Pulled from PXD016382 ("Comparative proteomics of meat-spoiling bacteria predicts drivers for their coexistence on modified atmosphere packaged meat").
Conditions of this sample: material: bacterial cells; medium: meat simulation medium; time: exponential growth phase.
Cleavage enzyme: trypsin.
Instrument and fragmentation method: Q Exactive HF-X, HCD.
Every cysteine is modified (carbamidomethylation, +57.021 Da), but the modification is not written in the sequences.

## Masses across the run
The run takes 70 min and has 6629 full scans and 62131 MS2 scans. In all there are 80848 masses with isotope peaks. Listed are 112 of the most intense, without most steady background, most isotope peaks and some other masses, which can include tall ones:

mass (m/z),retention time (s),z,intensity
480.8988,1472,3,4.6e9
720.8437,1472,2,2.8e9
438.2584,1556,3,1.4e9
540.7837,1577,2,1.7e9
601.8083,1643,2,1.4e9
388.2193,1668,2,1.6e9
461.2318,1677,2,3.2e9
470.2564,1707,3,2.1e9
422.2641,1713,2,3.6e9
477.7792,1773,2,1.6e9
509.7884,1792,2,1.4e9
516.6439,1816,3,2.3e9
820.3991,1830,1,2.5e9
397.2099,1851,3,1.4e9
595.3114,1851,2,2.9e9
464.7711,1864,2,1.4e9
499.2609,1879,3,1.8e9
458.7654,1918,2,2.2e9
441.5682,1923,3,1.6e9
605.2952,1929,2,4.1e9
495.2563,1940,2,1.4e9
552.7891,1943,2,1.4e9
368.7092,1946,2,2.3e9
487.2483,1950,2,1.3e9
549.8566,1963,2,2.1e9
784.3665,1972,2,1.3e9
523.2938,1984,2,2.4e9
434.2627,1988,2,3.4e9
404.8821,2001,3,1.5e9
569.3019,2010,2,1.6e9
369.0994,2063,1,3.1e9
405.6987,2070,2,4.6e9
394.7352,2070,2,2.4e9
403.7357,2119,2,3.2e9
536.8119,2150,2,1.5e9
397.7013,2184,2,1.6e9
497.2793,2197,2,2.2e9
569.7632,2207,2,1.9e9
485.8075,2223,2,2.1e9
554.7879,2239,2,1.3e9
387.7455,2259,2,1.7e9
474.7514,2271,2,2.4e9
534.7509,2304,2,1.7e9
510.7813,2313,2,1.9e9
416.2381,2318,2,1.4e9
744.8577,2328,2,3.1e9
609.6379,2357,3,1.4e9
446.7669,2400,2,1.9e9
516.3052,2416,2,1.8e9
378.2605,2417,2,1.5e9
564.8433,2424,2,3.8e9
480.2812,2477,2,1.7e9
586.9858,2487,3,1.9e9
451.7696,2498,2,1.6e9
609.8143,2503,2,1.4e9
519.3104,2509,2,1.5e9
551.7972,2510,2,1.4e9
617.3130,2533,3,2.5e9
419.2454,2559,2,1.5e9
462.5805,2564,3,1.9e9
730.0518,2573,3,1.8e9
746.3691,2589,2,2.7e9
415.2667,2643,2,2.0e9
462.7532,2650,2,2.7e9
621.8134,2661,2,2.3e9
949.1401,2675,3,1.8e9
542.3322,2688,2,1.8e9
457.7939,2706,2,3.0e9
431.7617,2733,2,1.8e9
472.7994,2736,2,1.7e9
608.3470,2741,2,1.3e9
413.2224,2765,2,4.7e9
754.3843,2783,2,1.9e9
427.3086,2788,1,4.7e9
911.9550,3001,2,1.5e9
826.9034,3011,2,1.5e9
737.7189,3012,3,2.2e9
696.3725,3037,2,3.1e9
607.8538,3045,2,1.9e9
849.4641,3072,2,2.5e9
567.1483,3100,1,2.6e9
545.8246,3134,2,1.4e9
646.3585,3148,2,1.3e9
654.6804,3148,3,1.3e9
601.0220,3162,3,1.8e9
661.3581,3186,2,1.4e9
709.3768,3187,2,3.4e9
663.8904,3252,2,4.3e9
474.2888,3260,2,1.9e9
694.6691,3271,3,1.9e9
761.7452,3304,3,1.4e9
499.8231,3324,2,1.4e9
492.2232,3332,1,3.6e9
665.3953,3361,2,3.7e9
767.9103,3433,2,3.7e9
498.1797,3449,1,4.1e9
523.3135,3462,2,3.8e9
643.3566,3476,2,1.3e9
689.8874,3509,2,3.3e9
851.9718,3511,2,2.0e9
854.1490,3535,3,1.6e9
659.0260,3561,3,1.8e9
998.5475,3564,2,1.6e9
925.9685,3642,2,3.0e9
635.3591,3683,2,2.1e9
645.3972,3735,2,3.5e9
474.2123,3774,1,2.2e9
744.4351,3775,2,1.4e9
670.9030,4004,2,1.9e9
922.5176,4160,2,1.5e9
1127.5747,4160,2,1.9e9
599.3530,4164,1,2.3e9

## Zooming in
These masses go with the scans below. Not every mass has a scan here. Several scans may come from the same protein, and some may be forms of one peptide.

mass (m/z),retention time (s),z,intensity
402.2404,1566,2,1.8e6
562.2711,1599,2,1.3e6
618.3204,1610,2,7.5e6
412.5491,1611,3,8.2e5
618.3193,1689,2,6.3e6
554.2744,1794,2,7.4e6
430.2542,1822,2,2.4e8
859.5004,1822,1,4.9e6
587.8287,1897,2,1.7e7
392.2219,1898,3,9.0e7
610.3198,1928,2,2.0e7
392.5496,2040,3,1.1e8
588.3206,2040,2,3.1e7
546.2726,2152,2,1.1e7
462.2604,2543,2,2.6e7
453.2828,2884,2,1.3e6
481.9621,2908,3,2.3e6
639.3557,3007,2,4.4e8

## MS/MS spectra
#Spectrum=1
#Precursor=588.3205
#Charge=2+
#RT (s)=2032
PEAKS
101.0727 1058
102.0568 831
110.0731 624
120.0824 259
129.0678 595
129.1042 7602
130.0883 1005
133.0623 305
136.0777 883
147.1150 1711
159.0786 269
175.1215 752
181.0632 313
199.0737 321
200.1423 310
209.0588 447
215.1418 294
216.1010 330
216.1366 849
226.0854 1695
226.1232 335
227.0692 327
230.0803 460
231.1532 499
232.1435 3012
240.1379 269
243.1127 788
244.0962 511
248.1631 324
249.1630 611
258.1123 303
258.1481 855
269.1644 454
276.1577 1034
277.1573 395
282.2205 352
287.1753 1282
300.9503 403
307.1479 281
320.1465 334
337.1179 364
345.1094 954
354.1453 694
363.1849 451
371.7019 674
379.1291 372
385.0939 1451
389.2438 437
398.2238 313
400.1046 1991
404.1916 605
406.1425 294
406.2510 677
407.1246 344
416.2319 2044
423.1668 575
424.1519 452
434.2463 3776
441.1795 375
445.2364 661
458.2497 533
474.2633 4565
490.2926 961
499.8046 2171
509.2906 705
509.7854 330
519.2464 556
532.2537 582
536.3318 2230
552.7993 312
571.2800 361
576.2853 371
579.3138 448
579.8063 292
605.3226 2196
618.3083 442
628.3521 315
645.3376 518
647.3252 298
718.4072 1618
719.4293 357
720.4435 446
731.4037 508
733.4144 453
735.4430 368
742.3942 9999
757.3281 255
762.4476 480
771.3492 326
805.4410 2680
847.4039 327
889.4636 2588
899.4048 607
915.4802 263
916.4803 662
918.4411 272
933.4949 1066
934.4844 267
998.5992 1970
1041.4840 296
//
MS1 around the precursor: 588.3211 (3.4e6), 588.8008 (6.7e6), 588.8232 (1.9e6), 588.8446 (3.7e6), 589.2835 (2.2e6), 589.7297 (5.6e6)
Peptide: ASKFPLQGN[Deamidated]GR
Certainty: 95%
Source protein: Dihydrolipoyl dehydrogenase (lpdA, A0AAW9K3A7)
Peaks accounted for:
742.3942	y(7)
434.2463	b(4)
232.1435	y(2)
889.4636	y(8)
416.2319	b(4)-H2O
287.1753	b(3)
101.0727	Imm-Q
175.1215	y(1)
406.2510	a(4)
371.7019	y(7)²⁺
445.2364	y(8)²⁺
404.1916	y(4)
532.2537	y(5)
645.3376	y(6)
230.0803	internal GN[Deamidated]G
269.1644	b(3)-H2O
363.1849	y(7)-NH3²⁺
579.3138	prec-H2O²⁺
552.7993	y(10)²⁺
579.8063	prec-NH3²⁺
159.0786	b(2)
120.0824	Imm-F

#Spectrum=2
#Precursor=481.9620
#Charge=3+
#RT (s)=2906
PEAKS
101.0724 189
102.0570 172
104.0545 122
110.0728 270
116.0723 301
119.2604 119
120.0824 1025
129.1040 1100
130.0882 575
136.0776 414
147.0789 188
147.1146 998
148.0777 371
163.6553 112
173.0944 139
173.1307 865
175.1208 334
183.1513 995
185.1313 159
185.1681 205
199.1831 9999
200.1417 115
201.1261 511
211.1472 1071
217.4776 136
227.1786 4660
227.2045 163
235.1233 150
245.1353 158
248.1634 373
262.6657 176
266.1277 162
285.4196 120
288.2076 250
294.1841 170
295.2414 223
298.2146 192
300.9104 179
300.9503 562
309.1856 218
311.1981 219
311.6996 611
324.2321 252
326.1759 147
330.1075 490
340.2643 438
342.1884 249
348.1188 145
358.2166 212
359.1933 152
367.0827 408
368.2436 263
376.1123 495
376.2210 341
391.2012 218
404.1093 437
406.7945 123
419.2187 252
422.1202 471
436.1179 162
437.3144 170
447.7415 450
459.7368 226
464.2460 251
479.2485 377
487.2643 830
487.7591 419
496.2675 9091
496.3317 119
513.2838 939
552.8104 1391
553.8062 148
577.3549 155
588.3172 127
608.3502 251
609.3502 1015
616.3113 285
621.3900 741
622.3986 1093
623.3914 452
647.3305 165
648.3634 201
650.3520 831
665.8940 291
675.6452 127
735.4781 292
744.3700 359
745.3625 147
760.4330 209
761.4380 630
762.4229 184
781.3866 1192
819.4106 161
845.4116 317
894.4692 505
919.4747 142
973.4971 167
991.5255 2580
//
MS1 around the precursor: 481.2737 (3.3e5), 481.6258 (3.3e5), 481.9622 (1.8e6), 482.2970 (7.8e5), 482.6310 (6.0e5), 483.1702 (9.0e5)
Peptide: IILLPLMHHQTK
Certainty: 99%
Source protein: Membrane protein insertase YidC (yidC, A0AAW9JVY3)
Peaks accounted for:
199.1831	a(2)
496.2675	y(8)²⁺
227.1786	b(2)
991.5255	y(8)
552.8104	y(9)²⁺
781.3866	y(6)
129.1040	y(1)-H2O
211.1472	internal LP
609.3502	y(10)²⁺
147.1146	y(1)
183.1513	internal LP-CO
513.2838	y(4)
650.3520	y(5)
487.2643	y(8)-H2O²⁺
130.0882	y(1)-NH3
894.4692	y(7)
447.7415	y(7)²⁺
340.2643	b(3)
487.7591	y(8)-NH3²⁺
479.2485	internal PLMH
248.1634	y(2)
744.3700	internal PLMHHQ
376.2210	y(3)
116.0723	y(2)-NH3²⁺
665.8940	y(11)²⁺
616.3113	internal PLMHH
110.0728	Imm-H
324.2321	internal LLP
342.1884	internal PLM
391.2012	y(6)²⁺
358.2166	y(3)-H2O
101.0724	Imm-Q
437.3144	internal ILLP
266.1277	internal HQ
245.1353	internal LM
359.1933	y(3)-NH3
104.0545	Imm-M

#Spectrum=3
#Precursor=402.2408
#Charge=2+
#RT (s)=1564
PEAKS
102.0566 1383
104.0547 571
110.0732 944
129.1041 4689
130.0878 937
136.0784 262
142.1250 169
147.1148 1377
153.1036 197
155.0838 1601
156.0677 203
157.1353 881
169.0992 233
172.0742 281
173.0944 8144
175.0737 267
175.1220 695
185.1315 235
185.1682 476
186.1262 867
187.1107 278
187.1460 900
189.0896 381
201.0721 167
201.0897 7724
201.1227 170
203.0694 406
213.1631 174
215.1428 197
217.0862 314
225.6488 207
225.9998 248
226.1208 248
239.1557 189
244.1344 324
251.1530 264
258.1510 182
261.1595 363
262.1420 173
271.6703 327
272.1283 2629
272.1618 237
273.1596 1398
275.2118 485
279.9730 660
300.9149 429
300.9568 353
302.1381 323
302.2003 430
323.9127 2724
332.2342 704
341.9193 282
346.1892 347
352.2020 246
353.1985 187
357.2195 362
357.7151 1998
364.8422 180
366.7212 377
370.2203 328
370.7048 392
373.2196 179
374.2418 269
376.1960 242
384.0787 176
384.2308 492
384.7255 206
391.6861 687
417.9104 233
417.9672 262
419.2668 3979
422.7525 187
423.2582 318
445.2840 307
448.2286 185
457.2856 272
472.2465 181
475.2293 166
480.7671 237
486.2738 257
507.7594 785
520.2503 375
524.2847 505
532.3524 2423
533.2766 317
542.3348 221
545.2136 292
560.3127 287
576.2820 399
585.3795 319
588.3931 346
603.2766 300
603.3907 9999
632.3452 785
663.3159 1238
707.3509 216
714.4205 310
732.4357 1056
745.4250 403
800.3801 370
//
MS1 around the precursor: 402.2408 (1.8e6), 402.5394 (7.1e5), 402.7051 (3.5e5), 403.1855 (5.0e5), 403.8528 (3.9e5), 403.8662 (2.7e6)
Peptide: AEAISGKK
Certainty: 99%
Source protein: Dihydrolipoyl dehydrogenase (lpdA, A0AAW9K3A7)
Peaks accounted for:
603.3907	y(6)
173.0944	a(2)
201.0897	b(2)
129.1041	y(1)-H2O
419.2668	y(4)
272.1283	b(3)
532.3524	y(5)
357.7151	y(7)-H2O²⁺
273.1596	internal SGK
102.0566	Imm-E
147.1148	y(1)
732.4357	y(7)
130.0878	y(1)-NH3
157.1353	internal AI-CO
186.1262	internal GK
332.2342	y(3)
275.2118	y(2)
302.2003	y(6)²⁺
366.7212	y(7)²⁺
244.1344	a(3)
585.3795	y(6)-H2O
714.4205	y(7)-H2O
272.1618	internal AIS
185.1315	internal AI
472.2465	b(5)

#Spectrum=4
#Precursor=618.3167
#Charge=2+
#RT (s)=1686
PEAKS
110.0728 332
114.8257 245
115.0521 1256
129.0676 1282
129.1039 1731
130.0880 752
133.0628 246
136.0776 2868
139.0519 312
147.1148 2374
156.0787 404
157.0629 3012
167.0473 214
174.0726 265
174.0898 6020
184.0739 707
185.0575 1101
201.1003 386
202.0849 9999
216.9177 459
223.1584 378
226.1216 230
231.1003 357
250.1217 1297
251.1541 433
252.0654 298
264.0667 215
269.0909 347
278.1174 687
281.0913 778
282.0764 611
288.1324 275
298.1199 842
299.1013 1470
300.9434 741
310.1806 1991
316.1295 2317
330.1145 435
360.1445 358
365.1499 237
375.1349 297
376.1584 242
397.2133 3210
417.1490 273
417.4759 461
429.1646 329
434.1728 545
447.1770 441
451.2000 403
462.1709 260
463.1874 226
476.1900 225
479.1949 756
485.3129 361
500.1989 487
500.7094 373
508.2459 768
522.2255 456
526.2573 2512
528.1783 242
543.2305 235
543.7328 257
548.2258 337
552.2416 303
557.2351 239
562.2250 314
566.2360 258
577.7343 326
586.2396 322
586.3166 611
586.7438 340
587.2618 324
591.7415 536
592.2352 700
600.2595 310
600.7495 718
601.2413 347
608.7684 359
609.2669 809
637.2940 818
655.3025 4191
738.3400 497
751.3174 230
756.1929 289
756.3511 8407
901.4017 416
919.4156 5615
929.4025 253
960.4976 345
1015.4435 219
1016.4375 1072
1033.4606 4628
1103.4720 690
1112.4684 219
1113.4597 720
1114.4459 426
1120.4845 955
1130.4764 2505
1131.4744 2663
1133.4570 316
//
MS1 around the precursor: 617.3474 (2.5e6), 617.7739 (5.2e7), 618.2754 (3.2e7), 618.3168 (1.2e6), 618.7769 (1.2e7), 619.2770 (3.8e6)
Peptide: KMSEM[Oxidation]QPQLK
Certainty: 40%
Lower-ranked matches: KM[Oxidation]SEMQPQLK (prob. 20%)
Source protein: Membrane protein insertase YidC (yidC, A0AAW9JVY3), if the peptide is right
Peaks accounted for under the best match:
147.1148	y(1)
129.1039	y(1)-H2O
130.0880	y(1)-NH3
485.3129	y(4)
376.1584	b(6)²⁺
751.3174	b(6)

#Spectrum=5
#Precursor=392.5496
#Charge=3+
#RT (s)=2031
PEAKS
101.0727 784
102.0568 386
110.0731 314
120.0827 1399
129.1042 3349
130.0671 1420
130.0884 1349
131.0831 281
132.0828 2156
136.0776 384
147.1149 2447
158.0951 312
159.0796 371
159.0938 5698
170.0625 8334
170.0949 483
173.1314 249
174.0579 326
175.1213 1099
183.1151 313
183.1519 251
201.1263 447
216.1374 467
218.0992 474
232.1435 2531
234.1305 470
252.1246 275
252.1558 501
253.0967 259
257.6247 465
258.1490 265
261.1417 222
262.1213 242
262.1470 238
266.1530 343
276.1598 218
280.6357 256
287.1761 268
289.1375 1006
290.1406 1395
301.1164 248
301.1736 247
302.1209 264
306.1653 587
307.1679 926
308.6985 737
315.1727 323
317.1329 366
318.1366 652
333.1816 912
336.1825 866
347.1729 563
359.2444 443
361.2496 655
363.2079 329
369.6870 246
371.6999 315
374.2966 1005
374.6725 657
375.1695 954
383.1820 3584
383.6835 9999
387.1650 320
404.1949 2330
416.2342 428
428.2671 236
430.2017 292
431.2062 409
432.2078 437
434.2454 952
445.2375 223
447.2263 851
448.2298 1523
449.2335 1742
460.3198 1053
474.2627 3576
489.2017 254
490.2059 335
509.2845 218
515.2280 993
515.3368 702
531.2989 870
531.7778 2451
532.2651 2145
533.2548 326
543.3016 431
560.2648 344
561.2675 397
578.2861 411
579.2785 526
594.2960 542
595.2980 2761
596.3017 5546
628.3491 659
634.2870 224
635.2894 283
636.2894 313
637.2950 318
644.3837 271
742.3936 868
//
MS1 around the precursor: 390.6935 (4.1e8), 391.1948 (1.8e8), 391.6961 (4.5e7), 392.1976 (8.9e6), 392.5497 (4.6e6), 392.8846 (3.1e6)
Same neutral mass as scan 1, in a different charge state and at about the same time. Recurring here: that scan's b(3), b(4), y(1), y(2), y(4), y(7), y(7)²⁺ and y(8)²⁺.
Peptide: ASKFPLQGN[Deamidated]GR
Certainty: 90%
Source protein: Dihydrolipoyl dehydrogenase (lpdA, A0AAW9K3A7)
Peaks accounted for:
232.1435	y(2)
404.1949	y(4)
120.0827	Imm-F
175.1213	y(1)
515.2280	y(5)-NH3
434.2454	b(4)
531.2989	b(5)
742.3936	y(7)
101.0727	Imm-Q
347.1729	y(3)
416.2342	b(4)-H2O
159.0796	b(2)
266.1530	b(5)²⁺
387.1650	y(4)-NH3
371.6999	y(7)²⁺
158.0951	y(1)-NH3
131.0831	a(2)
644.3837	b(6)
287.1761	b(3)
445.2375	y(8)²⁺
509.2845	y(9)²⁺

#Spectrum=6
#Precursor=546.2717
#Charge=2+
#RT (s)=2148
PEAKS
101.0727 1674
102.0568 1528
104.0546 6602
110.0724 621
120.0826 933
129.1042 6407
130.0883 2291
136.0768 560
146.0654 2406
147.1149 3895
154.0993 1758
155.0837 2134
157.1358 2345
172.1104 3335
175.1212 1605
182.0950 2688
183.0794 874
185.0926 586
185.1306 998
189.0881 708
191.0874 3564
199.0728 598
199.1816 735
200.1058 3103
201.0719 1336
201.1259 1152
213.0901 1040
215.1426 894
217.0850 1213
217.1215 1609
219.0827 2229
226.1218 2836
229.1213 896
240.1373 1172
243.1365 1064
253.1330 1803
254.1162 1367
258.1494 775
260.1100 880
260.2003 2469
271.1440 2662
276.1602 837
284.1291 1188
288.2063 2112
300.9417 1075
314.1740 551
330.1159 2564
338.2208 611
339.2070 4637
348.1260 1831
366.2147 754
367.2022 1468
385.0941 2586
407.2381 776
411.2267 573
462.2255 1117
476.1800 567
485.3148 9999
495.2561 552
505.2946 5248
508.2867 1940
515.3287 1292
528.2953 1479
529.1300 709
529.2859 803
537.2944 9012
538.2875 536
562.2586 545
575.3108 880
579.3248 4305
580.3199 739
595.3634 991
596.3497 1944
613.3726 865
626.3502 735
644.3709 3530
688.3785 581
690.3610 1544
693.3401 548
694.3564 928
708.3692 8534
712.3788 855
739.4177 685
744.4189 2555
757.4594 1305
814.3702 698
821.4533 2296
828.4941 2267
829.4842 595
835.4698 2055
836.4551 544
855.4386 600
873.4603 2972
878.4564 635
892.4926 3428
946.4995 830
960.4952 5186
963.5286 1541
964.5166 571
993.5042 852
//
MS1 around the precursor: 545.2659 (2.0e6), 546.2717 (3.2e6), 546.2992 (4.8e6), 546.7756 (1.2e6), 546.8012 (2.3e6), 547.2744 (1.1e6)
Peptide: MSEMQPQLK
Certainty: 99%
Source protein: Membrane protein insertase YidC (yidC, A0AAW9JVY3)
Peaks accounted for:
485.3148	y(4)
104.0546	Imm-M
129.1042	y(1)-H2O
960.4952	y(8)
339.2070	internal PQL
147.1149	y(1)
191.0874	a(2)
873.4603	y(7)
330.1159	b(3)-H2O
744.4189	y(6)
260.2003	y(2)
130.0883	y(1)-NH3
219.0827	b(2)
596.3497	y(5)-NH3
348.1260	b(3)
101.0727	Imm-Q
102.0568	Imm-E
201.0719	b(2)-H2O
613.3726	y(5)
Probably mixed in: QAAIEATM[Oxidation]LK/2 at m/z 546.30, with b(2) 200.1058, b(3) 271.1440, y(3) 407.2381, y(4) 508.2867, y(5) 579.3248, y(6) 708.3692, y(7) 821.4533, y(8) 892.4926, y(9) 963.5286

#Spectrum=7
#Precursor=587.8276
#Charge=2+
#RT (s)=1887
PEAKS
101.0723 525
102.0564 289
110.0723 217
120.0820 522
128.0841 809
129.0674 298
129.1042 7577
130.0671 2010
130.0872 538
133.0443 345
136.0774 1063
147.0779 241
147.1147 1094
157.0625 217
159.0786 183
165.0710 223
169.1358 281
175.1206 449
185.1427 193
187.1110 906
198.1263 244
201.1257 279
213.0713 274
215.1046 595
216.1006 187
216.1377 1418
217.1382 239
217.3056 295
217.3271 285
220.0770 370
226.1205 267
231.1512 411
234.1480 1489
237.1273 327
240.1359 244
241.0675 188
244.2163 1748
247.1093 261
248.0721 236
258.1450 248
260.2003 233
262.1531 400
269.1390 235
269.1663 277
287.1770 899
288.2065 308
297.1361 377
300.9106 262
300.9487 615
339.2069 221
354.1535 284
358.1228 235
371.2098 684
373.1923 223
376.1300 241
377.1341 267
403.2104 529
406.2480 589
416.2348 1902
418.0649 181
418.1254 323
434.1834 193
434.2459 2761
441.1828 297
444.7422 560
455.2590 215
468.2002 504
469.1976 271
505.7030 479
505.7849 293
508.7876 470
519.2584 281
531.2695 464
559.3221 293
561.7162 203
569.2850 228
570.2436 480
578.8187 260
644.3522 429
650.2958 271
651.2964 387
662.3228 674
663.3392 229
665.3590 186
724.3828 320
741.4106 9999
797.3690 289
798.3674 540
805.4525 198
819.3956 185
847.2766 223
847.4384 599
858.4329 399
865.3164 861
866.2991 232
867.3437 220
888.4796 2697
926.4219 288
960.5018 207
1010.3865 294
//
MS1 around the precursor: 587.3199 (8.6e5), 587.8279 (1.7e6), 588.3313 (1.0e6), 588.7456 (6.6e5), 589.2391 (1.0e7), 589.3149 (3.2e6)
Compared with scan 1, this peptide measures about 0.99 Da lighter. Recurring here: scan 1's b(2), b(3), b(4) and y(1). Shifted by that mass, divided by the ion's charge: that scan's y(4) to 403.2104, y(5) to 531.2695, y(6) to 644.3522, y(7) to 741.4106, y(7)²⁺ to 371.2098.
Peptide: ASKFPLQGNGR
Certainty: 99%
Source protein: Dihydrolipoyl dehydrogenase (lpdA, A0AAW9K3A7)
Peaks accounted for:
741.4106	y(7)
434.2459	b(4)
888.4796	y(8)
416.2348	b(4)-H2O
287.1770	b(3)
371.2098	y(7)²⁺
406.2480	a(4)
444.7422	y(8)²⁺
403.2104	y(4)
101.0723	Imm-Q
120.0820	Imm-F
508.7876	y(9)²⁺
531.2695	y(5)
175.1206	y(1)
644.3522	y(6)
724.3828	y(7)-NH3
269.1663	b(3)-H2O
578.8187	prec-H2O²⁺
339.2069	internal PLQ
159.0786	b(2)

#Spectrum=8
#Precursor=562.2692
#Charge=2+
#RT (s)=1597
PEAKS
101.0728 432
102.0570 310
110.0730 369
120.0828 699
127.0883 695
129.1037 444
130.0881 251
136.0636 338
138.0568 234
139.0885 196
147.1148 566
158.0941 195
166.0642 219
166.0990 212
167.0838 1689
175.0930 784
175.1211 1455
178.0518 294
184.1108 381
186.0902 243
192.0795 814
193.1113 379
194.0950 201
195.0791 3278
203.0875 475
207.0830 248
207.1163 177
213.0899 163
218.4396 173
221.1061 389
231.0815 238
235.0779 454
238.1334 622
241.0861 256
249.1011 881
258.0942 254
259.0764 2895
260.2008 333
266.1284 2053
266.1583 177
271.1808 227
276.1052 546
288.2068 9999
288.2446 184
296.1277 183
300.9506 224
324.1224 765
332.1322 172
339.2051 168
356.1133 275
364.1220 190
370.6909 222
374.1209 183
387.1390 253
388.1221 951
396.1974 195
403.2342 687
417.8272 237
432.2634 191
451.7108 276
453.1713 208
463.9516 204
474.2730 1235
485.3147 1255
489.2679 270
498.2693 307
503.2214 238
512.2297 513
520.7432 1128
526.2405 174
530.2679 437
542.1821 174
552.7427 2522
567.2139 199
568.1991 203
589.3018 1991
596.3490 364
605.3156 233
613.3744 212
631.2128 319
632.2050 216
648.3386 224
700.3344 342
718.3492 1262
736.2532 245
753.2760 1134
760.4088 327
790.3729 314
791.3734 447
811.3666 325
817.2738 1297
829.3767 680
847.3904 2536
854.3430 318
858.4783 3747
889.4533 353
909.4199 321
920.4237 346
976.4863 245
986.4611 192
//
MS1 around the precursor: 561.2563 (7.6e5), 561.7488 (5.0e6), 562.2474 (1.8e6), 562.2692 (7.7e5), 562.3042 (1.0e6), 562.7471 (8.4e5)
Against scan 6, the neutral mass is about 31.99 Da heavier. The peaks in common include scan 6's y(1), y(2), y(4) and y(5).
Peptide: M[Oxidation]SEM[Oxidation]QPQLK
Certainty: 90%
Source protein: Membrane protein insertase YidC (yidC, A0AAW9JVY3)
Peaks accounted for:
485.3147	y(4)
147.1148	y(1)
235.0779	b(2)
129.1037	y(1)-H2O
530.2679	prec-CH4SO²⁺
101.0728	Imm-Q
596.3490	y(5)-NH3
889.4533	y(7)
260.2008	y(2)
760.4088	y(6)
102.0570	Imm-E
130.0881	y(1)-NH3
207.0830	a(2)
976.4863	y(8)
613.3744	y(5)
364.1220	b(3)

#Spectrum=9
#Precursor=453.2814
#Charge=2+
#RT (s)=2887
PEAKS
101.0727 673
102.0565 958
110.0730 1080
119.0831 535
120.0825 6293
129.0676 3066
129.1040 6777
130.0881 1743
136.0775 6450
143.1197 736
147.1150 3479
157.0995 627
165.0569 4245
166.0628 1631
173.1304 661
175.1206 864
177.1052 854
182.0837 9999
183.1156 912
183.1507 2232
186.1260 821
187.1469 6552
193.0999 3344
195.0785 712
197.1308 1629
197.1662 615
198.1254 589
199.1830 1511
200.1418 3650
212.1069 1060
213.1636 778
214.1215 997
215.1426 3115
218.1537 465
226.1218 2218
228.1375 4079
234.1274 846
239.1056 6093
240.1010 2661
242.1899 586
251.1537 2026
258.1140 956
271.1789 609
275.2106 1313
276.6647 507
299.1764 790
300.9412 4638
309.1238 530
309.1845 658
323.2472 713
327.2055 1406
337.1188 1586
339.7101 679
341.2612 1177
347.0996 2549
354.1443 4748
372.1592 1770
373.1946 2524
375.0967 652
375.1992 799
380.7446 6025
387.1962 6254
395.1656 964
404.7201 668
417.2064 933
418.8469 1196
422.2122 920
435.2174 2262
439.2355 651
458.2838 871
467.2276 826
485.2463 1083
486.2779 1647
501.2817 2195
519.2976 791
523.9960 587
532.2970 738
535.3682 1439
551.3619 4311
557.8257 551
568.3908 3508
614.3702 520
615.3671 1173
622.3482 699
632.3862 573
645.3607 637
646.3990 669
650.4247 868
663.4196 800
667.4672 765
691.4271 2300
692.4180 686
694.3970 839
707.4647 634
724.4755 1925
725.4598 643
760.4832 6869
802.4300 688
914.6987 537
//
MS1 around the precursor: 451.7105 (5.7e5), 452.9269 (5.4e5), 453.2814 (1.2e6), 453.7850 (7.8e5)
Peptide: unassigned

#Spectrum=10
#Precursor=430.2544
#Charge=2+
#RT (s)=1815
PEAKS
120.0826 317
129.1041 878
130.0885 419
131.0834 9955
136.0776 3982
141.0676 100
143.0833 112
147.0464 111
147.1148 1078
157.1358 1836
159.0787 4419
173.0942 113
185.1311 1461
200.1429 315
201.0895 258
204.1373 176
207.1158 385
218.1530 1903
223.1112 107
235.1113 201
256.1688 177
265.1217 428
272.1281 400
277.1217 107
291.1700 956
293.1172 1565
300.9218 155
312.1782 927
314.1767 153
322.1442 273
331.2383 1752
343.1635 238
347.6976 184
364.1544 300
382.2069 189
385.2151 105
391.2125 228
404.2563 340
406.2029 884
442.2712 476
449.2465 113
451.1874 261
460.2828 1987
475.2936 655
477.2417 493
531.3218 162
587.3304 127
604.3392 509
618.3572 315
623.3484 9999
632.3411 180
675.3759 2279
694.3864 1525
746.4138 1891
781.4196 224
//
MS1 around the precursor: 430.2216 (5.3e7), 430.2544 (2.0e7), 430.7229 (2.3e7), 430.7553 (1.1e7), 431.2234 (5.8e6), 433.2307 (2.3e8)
Peptide: IAAEAISGK
Certainty: 99%
Source protein: Dihydrolipoyl dehydrogenase (lpdA, A0AAW9K3A7)
Peaks accounted for:
675.3759	y(7)
746.4138	y(8)
157.1358	a(2)
185.1311	b(2)
147.1148	y(1)
291.1700	y(3)
129.1041	y(1)-H2O
475.2936	y(5)
604.3392	y(6)
130.0885	y(1)-NH3
272.1281	internal AAE
404.2563	y(4)
343.1635	internal AAEA
256.1688	b(3)
204.1373	y(2)
314.1767	internal EAI
385.2151	b(4)

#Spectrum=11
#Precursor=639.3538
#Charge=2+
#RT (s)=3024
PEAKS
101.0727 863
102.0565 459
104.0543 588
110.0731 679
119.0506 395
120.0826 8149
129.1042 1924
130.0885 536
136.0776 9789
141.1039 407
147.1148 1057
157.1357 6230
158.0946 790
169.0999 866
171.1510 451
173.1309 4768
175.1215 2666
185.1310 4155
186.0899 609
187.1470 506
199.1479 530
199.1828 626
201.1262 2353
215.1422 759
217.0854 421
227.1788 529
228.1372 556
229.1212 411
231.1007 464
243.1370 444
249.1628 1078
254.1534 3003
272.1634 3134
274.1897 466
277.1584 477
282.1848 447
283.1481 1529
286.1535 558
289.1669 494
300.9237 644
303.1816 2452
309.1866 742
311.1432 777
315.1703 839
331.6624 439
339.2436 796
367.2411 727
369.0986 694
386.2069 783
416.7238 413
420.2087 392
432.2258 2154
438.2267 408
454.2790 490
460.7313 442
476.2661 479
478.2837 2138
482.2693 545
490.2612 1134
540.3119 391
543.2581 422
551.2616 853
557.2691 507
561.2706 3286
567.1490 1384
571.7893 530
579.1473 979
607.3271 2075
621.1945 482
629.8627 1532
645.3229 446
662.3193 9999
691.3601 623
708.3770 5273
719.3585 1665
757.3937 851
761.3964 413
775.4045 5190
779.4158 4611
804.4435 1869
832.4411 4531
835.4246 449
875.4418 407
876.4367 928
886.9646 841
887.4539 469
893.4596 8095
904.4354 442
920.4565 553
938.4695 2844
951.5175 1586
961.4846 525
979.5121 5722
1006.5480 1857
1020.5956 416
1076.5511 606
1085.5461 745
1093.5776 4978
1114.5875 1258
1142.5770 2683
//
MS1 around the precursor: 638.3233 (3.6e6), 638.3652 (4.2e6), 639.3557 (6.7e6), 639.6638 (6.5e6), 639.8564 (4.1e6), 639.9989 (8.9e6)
Peptide: ALSLNATEGFVR
Certainty: 99%
Source protein: Dihydrolipoyl dehydrogenase (lpdA, A0AAW9K3A7)
Peaks accounted for:
120.0826	Imm-F
893.4596	y(8)
157.1357	a(2)
708.3770	y(6)
1093.5776	y(10)
779.4158	y(7)
185.1310	b(2)
272.1634	b(3)
254.1534	b(3)-H2O
175.1215	y(1)
478.2837	y(4)
607.3271	y(5)
1006.5480	y(9)
876.4367	y(8)-NH3
315.1703	internal SLN
158.0946	y(1)-NH3
386.2069	internal SLNA
367.2411	b(4)-H2O
1076.5511	y(10)-NH3
482.2693	b(5)-NH3
274.1897	y(2)
102.0565	Imm-E
438.2267	y(8)-H2O²⁺
875.4418	y(8)-H2O
Probably mixed in: GSSYRPAIFYLTEEQR/3 at m/z 639.66, with y(2) 303.1816, y(3) 432.2258, b(5) 551.2616, y(4) 561.2706, y(5) 662.3193, b(7) 719.3585, y(6) 775.4045, b(8) 832.4411, y(7) 938.4695, b(9) 979.5121, y(8) 1085.5461, b(10) 1142.5770

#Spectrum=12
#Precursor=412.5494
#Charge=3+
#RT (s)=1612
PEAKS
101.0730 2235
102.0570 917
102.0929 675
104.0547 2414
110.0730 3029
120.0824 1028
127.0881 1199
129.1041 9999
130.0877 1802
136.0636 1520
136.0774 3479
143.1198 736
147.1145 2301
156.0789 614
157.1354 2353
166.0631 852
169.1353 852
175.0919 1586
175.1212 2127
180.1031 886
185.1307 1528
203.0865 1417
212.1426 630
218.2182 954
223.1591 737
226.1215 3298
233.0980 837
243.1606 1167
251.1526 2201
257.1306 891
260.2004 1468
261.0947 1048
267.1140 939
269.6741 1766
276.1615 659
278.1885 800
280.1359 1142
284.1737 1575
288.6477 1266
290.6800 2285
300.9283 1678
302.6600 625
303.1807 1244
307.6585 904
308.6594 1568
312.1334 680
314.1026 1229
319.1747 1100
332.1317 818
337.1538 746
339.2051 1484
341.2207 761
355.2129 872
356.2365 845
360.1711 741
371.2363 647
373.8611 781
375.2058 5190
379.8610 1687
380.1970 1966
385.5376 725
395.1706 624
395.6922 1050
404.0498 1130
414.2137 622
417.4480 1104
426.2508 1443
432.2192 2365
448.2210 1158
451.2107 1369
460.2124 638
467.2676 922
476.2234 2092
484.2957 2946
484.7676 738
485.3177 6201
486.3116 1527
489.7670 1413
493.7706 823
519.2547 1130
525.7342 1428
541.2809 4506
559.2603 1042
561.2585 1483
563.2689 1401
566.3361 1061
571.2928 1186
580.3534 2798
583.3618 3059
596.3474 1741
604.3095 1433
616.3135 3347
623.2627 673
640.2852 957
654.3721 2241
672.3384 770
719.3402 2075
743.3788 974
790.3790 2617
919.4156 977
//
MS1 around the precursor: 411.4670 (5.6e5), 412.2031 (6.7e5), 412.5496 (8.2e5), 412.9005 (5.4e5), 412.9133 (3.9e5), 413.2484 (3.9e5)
Compared with scan 8, the neutral mass is about 112.10 Da heavier. The peaks in common include that scan's y(1), y(2) and y(4). Moved by the same mass: scan 8's b(3) to 476.2234 (b(4) here).
Peptide: KMSEM[Oxidation]QPQLK
Certainty: 90%
Source protein: Membrane protein insertase YidC (yidC, A0AAW9JVY3)
Peaks accounted for:
129.1041	y(1)-H2O
485.3177	y(4)
104.0547	Imm-M
147.1145	y(1)
101.0730	Imm-Q
476.2234	b(4)
130.0877	y(1)-NH3
596.3474	y(5)-NH3
260.2004	y(2)
243.1606	y(4)²⁺
559.2603	b(5)-CH4SO
743.3788	y(6)-NH3
102.0570	Imm-E
312.1334	b(5)²⁺
623.2627	b(5)
371.2363	y(3)-NH3
Probably mixed in: LHELKPAEGSR/3 at m/z 412.90, with y(1) 175.1212, b(2) 251.1526, y(3) 319.1747, b(3) 380.1970, y(4) 448.2210, y(5) 519.2547, y(6) 616.3135

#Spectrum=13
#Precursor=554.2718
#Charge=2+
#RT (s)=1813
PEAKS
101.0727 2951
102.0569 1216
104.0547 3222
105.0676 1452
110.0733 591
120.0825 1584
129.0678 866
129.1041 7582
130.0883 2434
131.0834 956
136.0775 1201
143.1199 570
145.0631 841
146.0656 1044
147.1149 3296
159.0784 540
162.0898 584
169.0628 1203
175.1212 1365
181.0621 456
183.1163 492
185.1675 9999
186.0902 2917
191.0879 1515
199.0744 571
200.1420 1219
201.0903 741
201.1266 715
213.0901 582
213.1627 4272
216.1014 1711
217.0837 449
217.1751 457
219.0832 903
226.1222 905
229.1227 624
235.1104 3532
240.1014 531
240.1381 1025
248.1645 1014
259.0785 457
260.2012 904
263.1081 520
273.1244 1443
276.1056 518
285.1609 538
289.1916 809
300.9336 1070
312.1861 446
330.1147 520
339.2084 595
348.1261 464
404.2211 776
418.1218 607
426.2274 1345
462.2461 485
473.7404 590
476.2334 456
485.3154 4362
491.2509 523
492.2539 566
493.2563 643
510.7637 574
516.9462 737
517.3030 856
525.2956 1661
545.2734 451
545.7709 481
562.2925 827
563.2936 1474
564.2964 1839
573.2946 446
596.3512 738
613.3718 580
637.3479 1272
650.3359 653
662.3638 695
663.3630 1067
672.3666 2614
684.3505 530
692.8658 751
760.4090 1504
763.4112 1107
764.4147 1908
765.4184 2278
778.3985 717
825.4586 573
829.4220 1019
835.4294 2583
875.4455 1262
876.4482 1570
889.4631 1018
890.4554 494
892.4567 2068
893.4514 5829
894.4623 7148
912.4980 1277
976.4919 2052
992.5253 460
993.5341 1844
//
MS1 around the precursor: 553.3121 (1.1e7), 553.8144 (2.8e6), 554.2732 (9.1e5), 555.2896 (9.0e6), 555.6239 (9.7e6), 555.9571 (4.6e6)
Relative to scan 8, the neutral mass is about 15.99 Da lighter. Recurring here: scan 8's y(1), y(2), y(4), y(5), y(6), y(7) and y(8). Shifted by that mass: scan 8's b(2) to 219.0832, b(3) to 348.1261.
Peptide: MSEM[Oxidation]QPQLK
Certainty: 99%
Source protein: Membrane protein insertase YidC (yidC, A0AAW9JVY3)
Peaks accounted for:
129.1041	y(1)-H2O
485.3154	y(4)
147.1149	y(1)
104.0547	Imm-M
101.0727	Imm-Q
130.0883	y(1)-NH3
976.4919	y(8)
191.0879	a(2)
760.4090	y(6)
912.4980	y(8)-CH4SO
102.0569	Imm-E
889.4631	y(7)
260.2012	y(2)
219.0832	b(2)
596.3512	y(5)-NH3
613.3718	y(5)
825.4586	y(7)-CH4SO
330.1147	b(3)-H2O
348.1261	b(3)

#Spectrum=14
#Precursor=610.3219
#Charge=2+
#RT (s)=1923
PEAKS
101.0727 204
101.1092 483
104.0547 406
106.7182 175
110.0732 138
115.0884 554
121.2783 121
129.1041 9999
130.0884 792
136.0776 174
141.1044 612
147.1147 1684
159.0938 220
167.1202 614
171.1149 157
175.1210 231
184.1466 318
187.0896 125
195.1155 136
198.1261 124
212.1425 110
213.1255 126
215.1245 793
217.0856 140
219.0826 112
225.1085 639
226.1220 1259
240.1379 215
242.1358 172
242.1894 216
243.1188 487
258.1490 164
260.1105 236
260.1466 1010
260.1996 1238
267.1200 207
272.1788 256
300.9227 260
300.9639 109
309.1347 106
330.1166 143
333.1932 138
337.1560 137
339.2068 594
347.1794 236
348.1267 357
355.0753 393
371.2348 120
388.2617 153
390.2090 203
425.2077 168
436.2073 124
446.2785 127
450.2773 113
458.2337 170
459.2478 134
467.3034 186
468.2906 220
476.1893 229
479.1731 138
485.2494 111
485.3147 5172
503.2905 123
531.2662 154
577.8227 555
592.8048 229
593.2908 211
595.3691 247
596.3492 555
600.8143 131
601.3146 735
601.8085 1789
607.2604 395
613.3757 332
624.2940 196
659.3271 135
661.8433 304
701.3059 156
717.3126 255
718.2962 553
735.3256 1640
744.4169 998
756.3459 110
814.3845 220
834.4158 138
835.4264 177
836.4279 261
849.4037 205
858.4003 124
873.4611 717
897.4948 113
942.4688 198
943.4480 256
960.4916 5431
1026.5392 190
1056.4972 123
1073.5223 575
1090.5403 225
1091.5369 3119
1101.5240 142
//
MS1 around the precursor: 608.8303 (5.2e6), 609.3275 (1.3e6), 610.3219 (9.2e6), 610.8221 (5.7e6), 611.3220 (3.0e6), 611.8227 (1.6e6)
Relative to scan 12, this peptide measures about 16.00 Da lighter. The peaks in common include scan 12's y(1), y(2) and y(4). Moved by the same mass: scan 12's b(5) to 607.2604.
Peptide: KMSEMQPQLK
Certainty: 99%
Source protein: Membrane protein insertase YidC (yidC, A0AAW9JVY3)
Peaks accounted for:
129.1041	y(1)-H2O
960.4916	y(8)
485.3147	y(4)
1091.5369	y(9)
601.8085	prec-NH3²⁺
147.1147	y(1)
735.3256	b(6)
226.1220	internal QP
260.1996	y(2)
260.1466	b(2)
744.4169	y(6)
130.0884	y(1)-NH3
601.3146	prec-H2O²⁺
873.4611	y(7)
339.2068	internal PQL
1073.5223	b(9)
596.3492	y(5)-NH3
718.2962	b(6)-NH3
243.1188	b(2)-NH3
101.1092	a(1)
104.0547	Imm-M
607.2604	b(5)
348.1267	internal MSE
613.3757	y(5)
717.3126	b(6)-H2O
347.1794	b(3)
260.1105	internal MQ
476.1893	internal SEMQ
468.2906	y(4)-NH3
242.1894	y(2)-H2O
101.0727	Imm-Q
467.3034	y(4)-H2O
242.1358	b(2)-H2O
388.2617	y(3)
330.1166	internal MSE-H2O
217.0856	internal SE
198.1261	internal QP-CO
1056.4972	b(9)-NH3
371.2348	y(3)-NH3
219.0826	internal MS

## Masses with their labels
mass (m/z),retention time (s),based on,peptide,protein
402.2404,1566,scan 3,AEAISGKK,lpdA
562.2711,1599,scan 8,M[Oxidation]SEM[Oxidation]QPQLK,yidC
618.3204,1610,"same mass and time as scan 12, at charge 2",KMSEM[Oxidation]QPQLK,yidC
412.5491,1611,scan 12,KMSEM[Oxidation]QPQLK,yidC
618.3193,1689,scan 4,KMSEM[Oxidation]QPQLK (only a guess),"yidC, if the peptide is right"
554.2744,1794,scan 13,MSEM[Oxidation]QPQLK,yidC
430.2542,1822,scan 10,IAAEAISGK,lpdA
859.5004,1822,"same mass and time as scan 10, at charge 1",IAAEAISGK,lpdA
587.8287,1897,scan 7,ASKFPLQGNGR,lpdA
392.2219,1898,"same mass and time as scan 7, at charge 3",ASKFPLQGNGR,lpdA
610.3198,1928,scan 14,KMSEMQPQLK,yidC
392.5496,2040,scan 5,ASKFPLQGN[Deamidated]GR,lpdA
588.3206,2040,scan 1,ASKFPLQGN[Deamidated]GR,lpdA
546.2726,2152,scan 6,MSEMQPQLK,yidC
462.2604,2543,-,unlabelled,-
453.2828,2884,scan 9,unlabelled,-
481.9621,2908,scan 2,IILLPLMHHQTK,yidC
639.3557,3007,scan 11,ALSLNATEGFVR,lpdA

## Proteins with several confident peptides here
- Scans 1, 3, 5, 7, 10 and 11: 4 peptides of Dihydrolipoyl dehydrogenase (lpdA, A0AAW9K3A7). These scans cover residues 332-341 and 378-400 of its 468 residues.
- Scans 2, 6, 8, 12, 13 and 14: 3 peptides of Membrane protein insertase YidC (yidC, A0AAW9JVY3). These scans cover residues 72-83 and 87-96 of its 278 residues. Scan 4 may belong here too.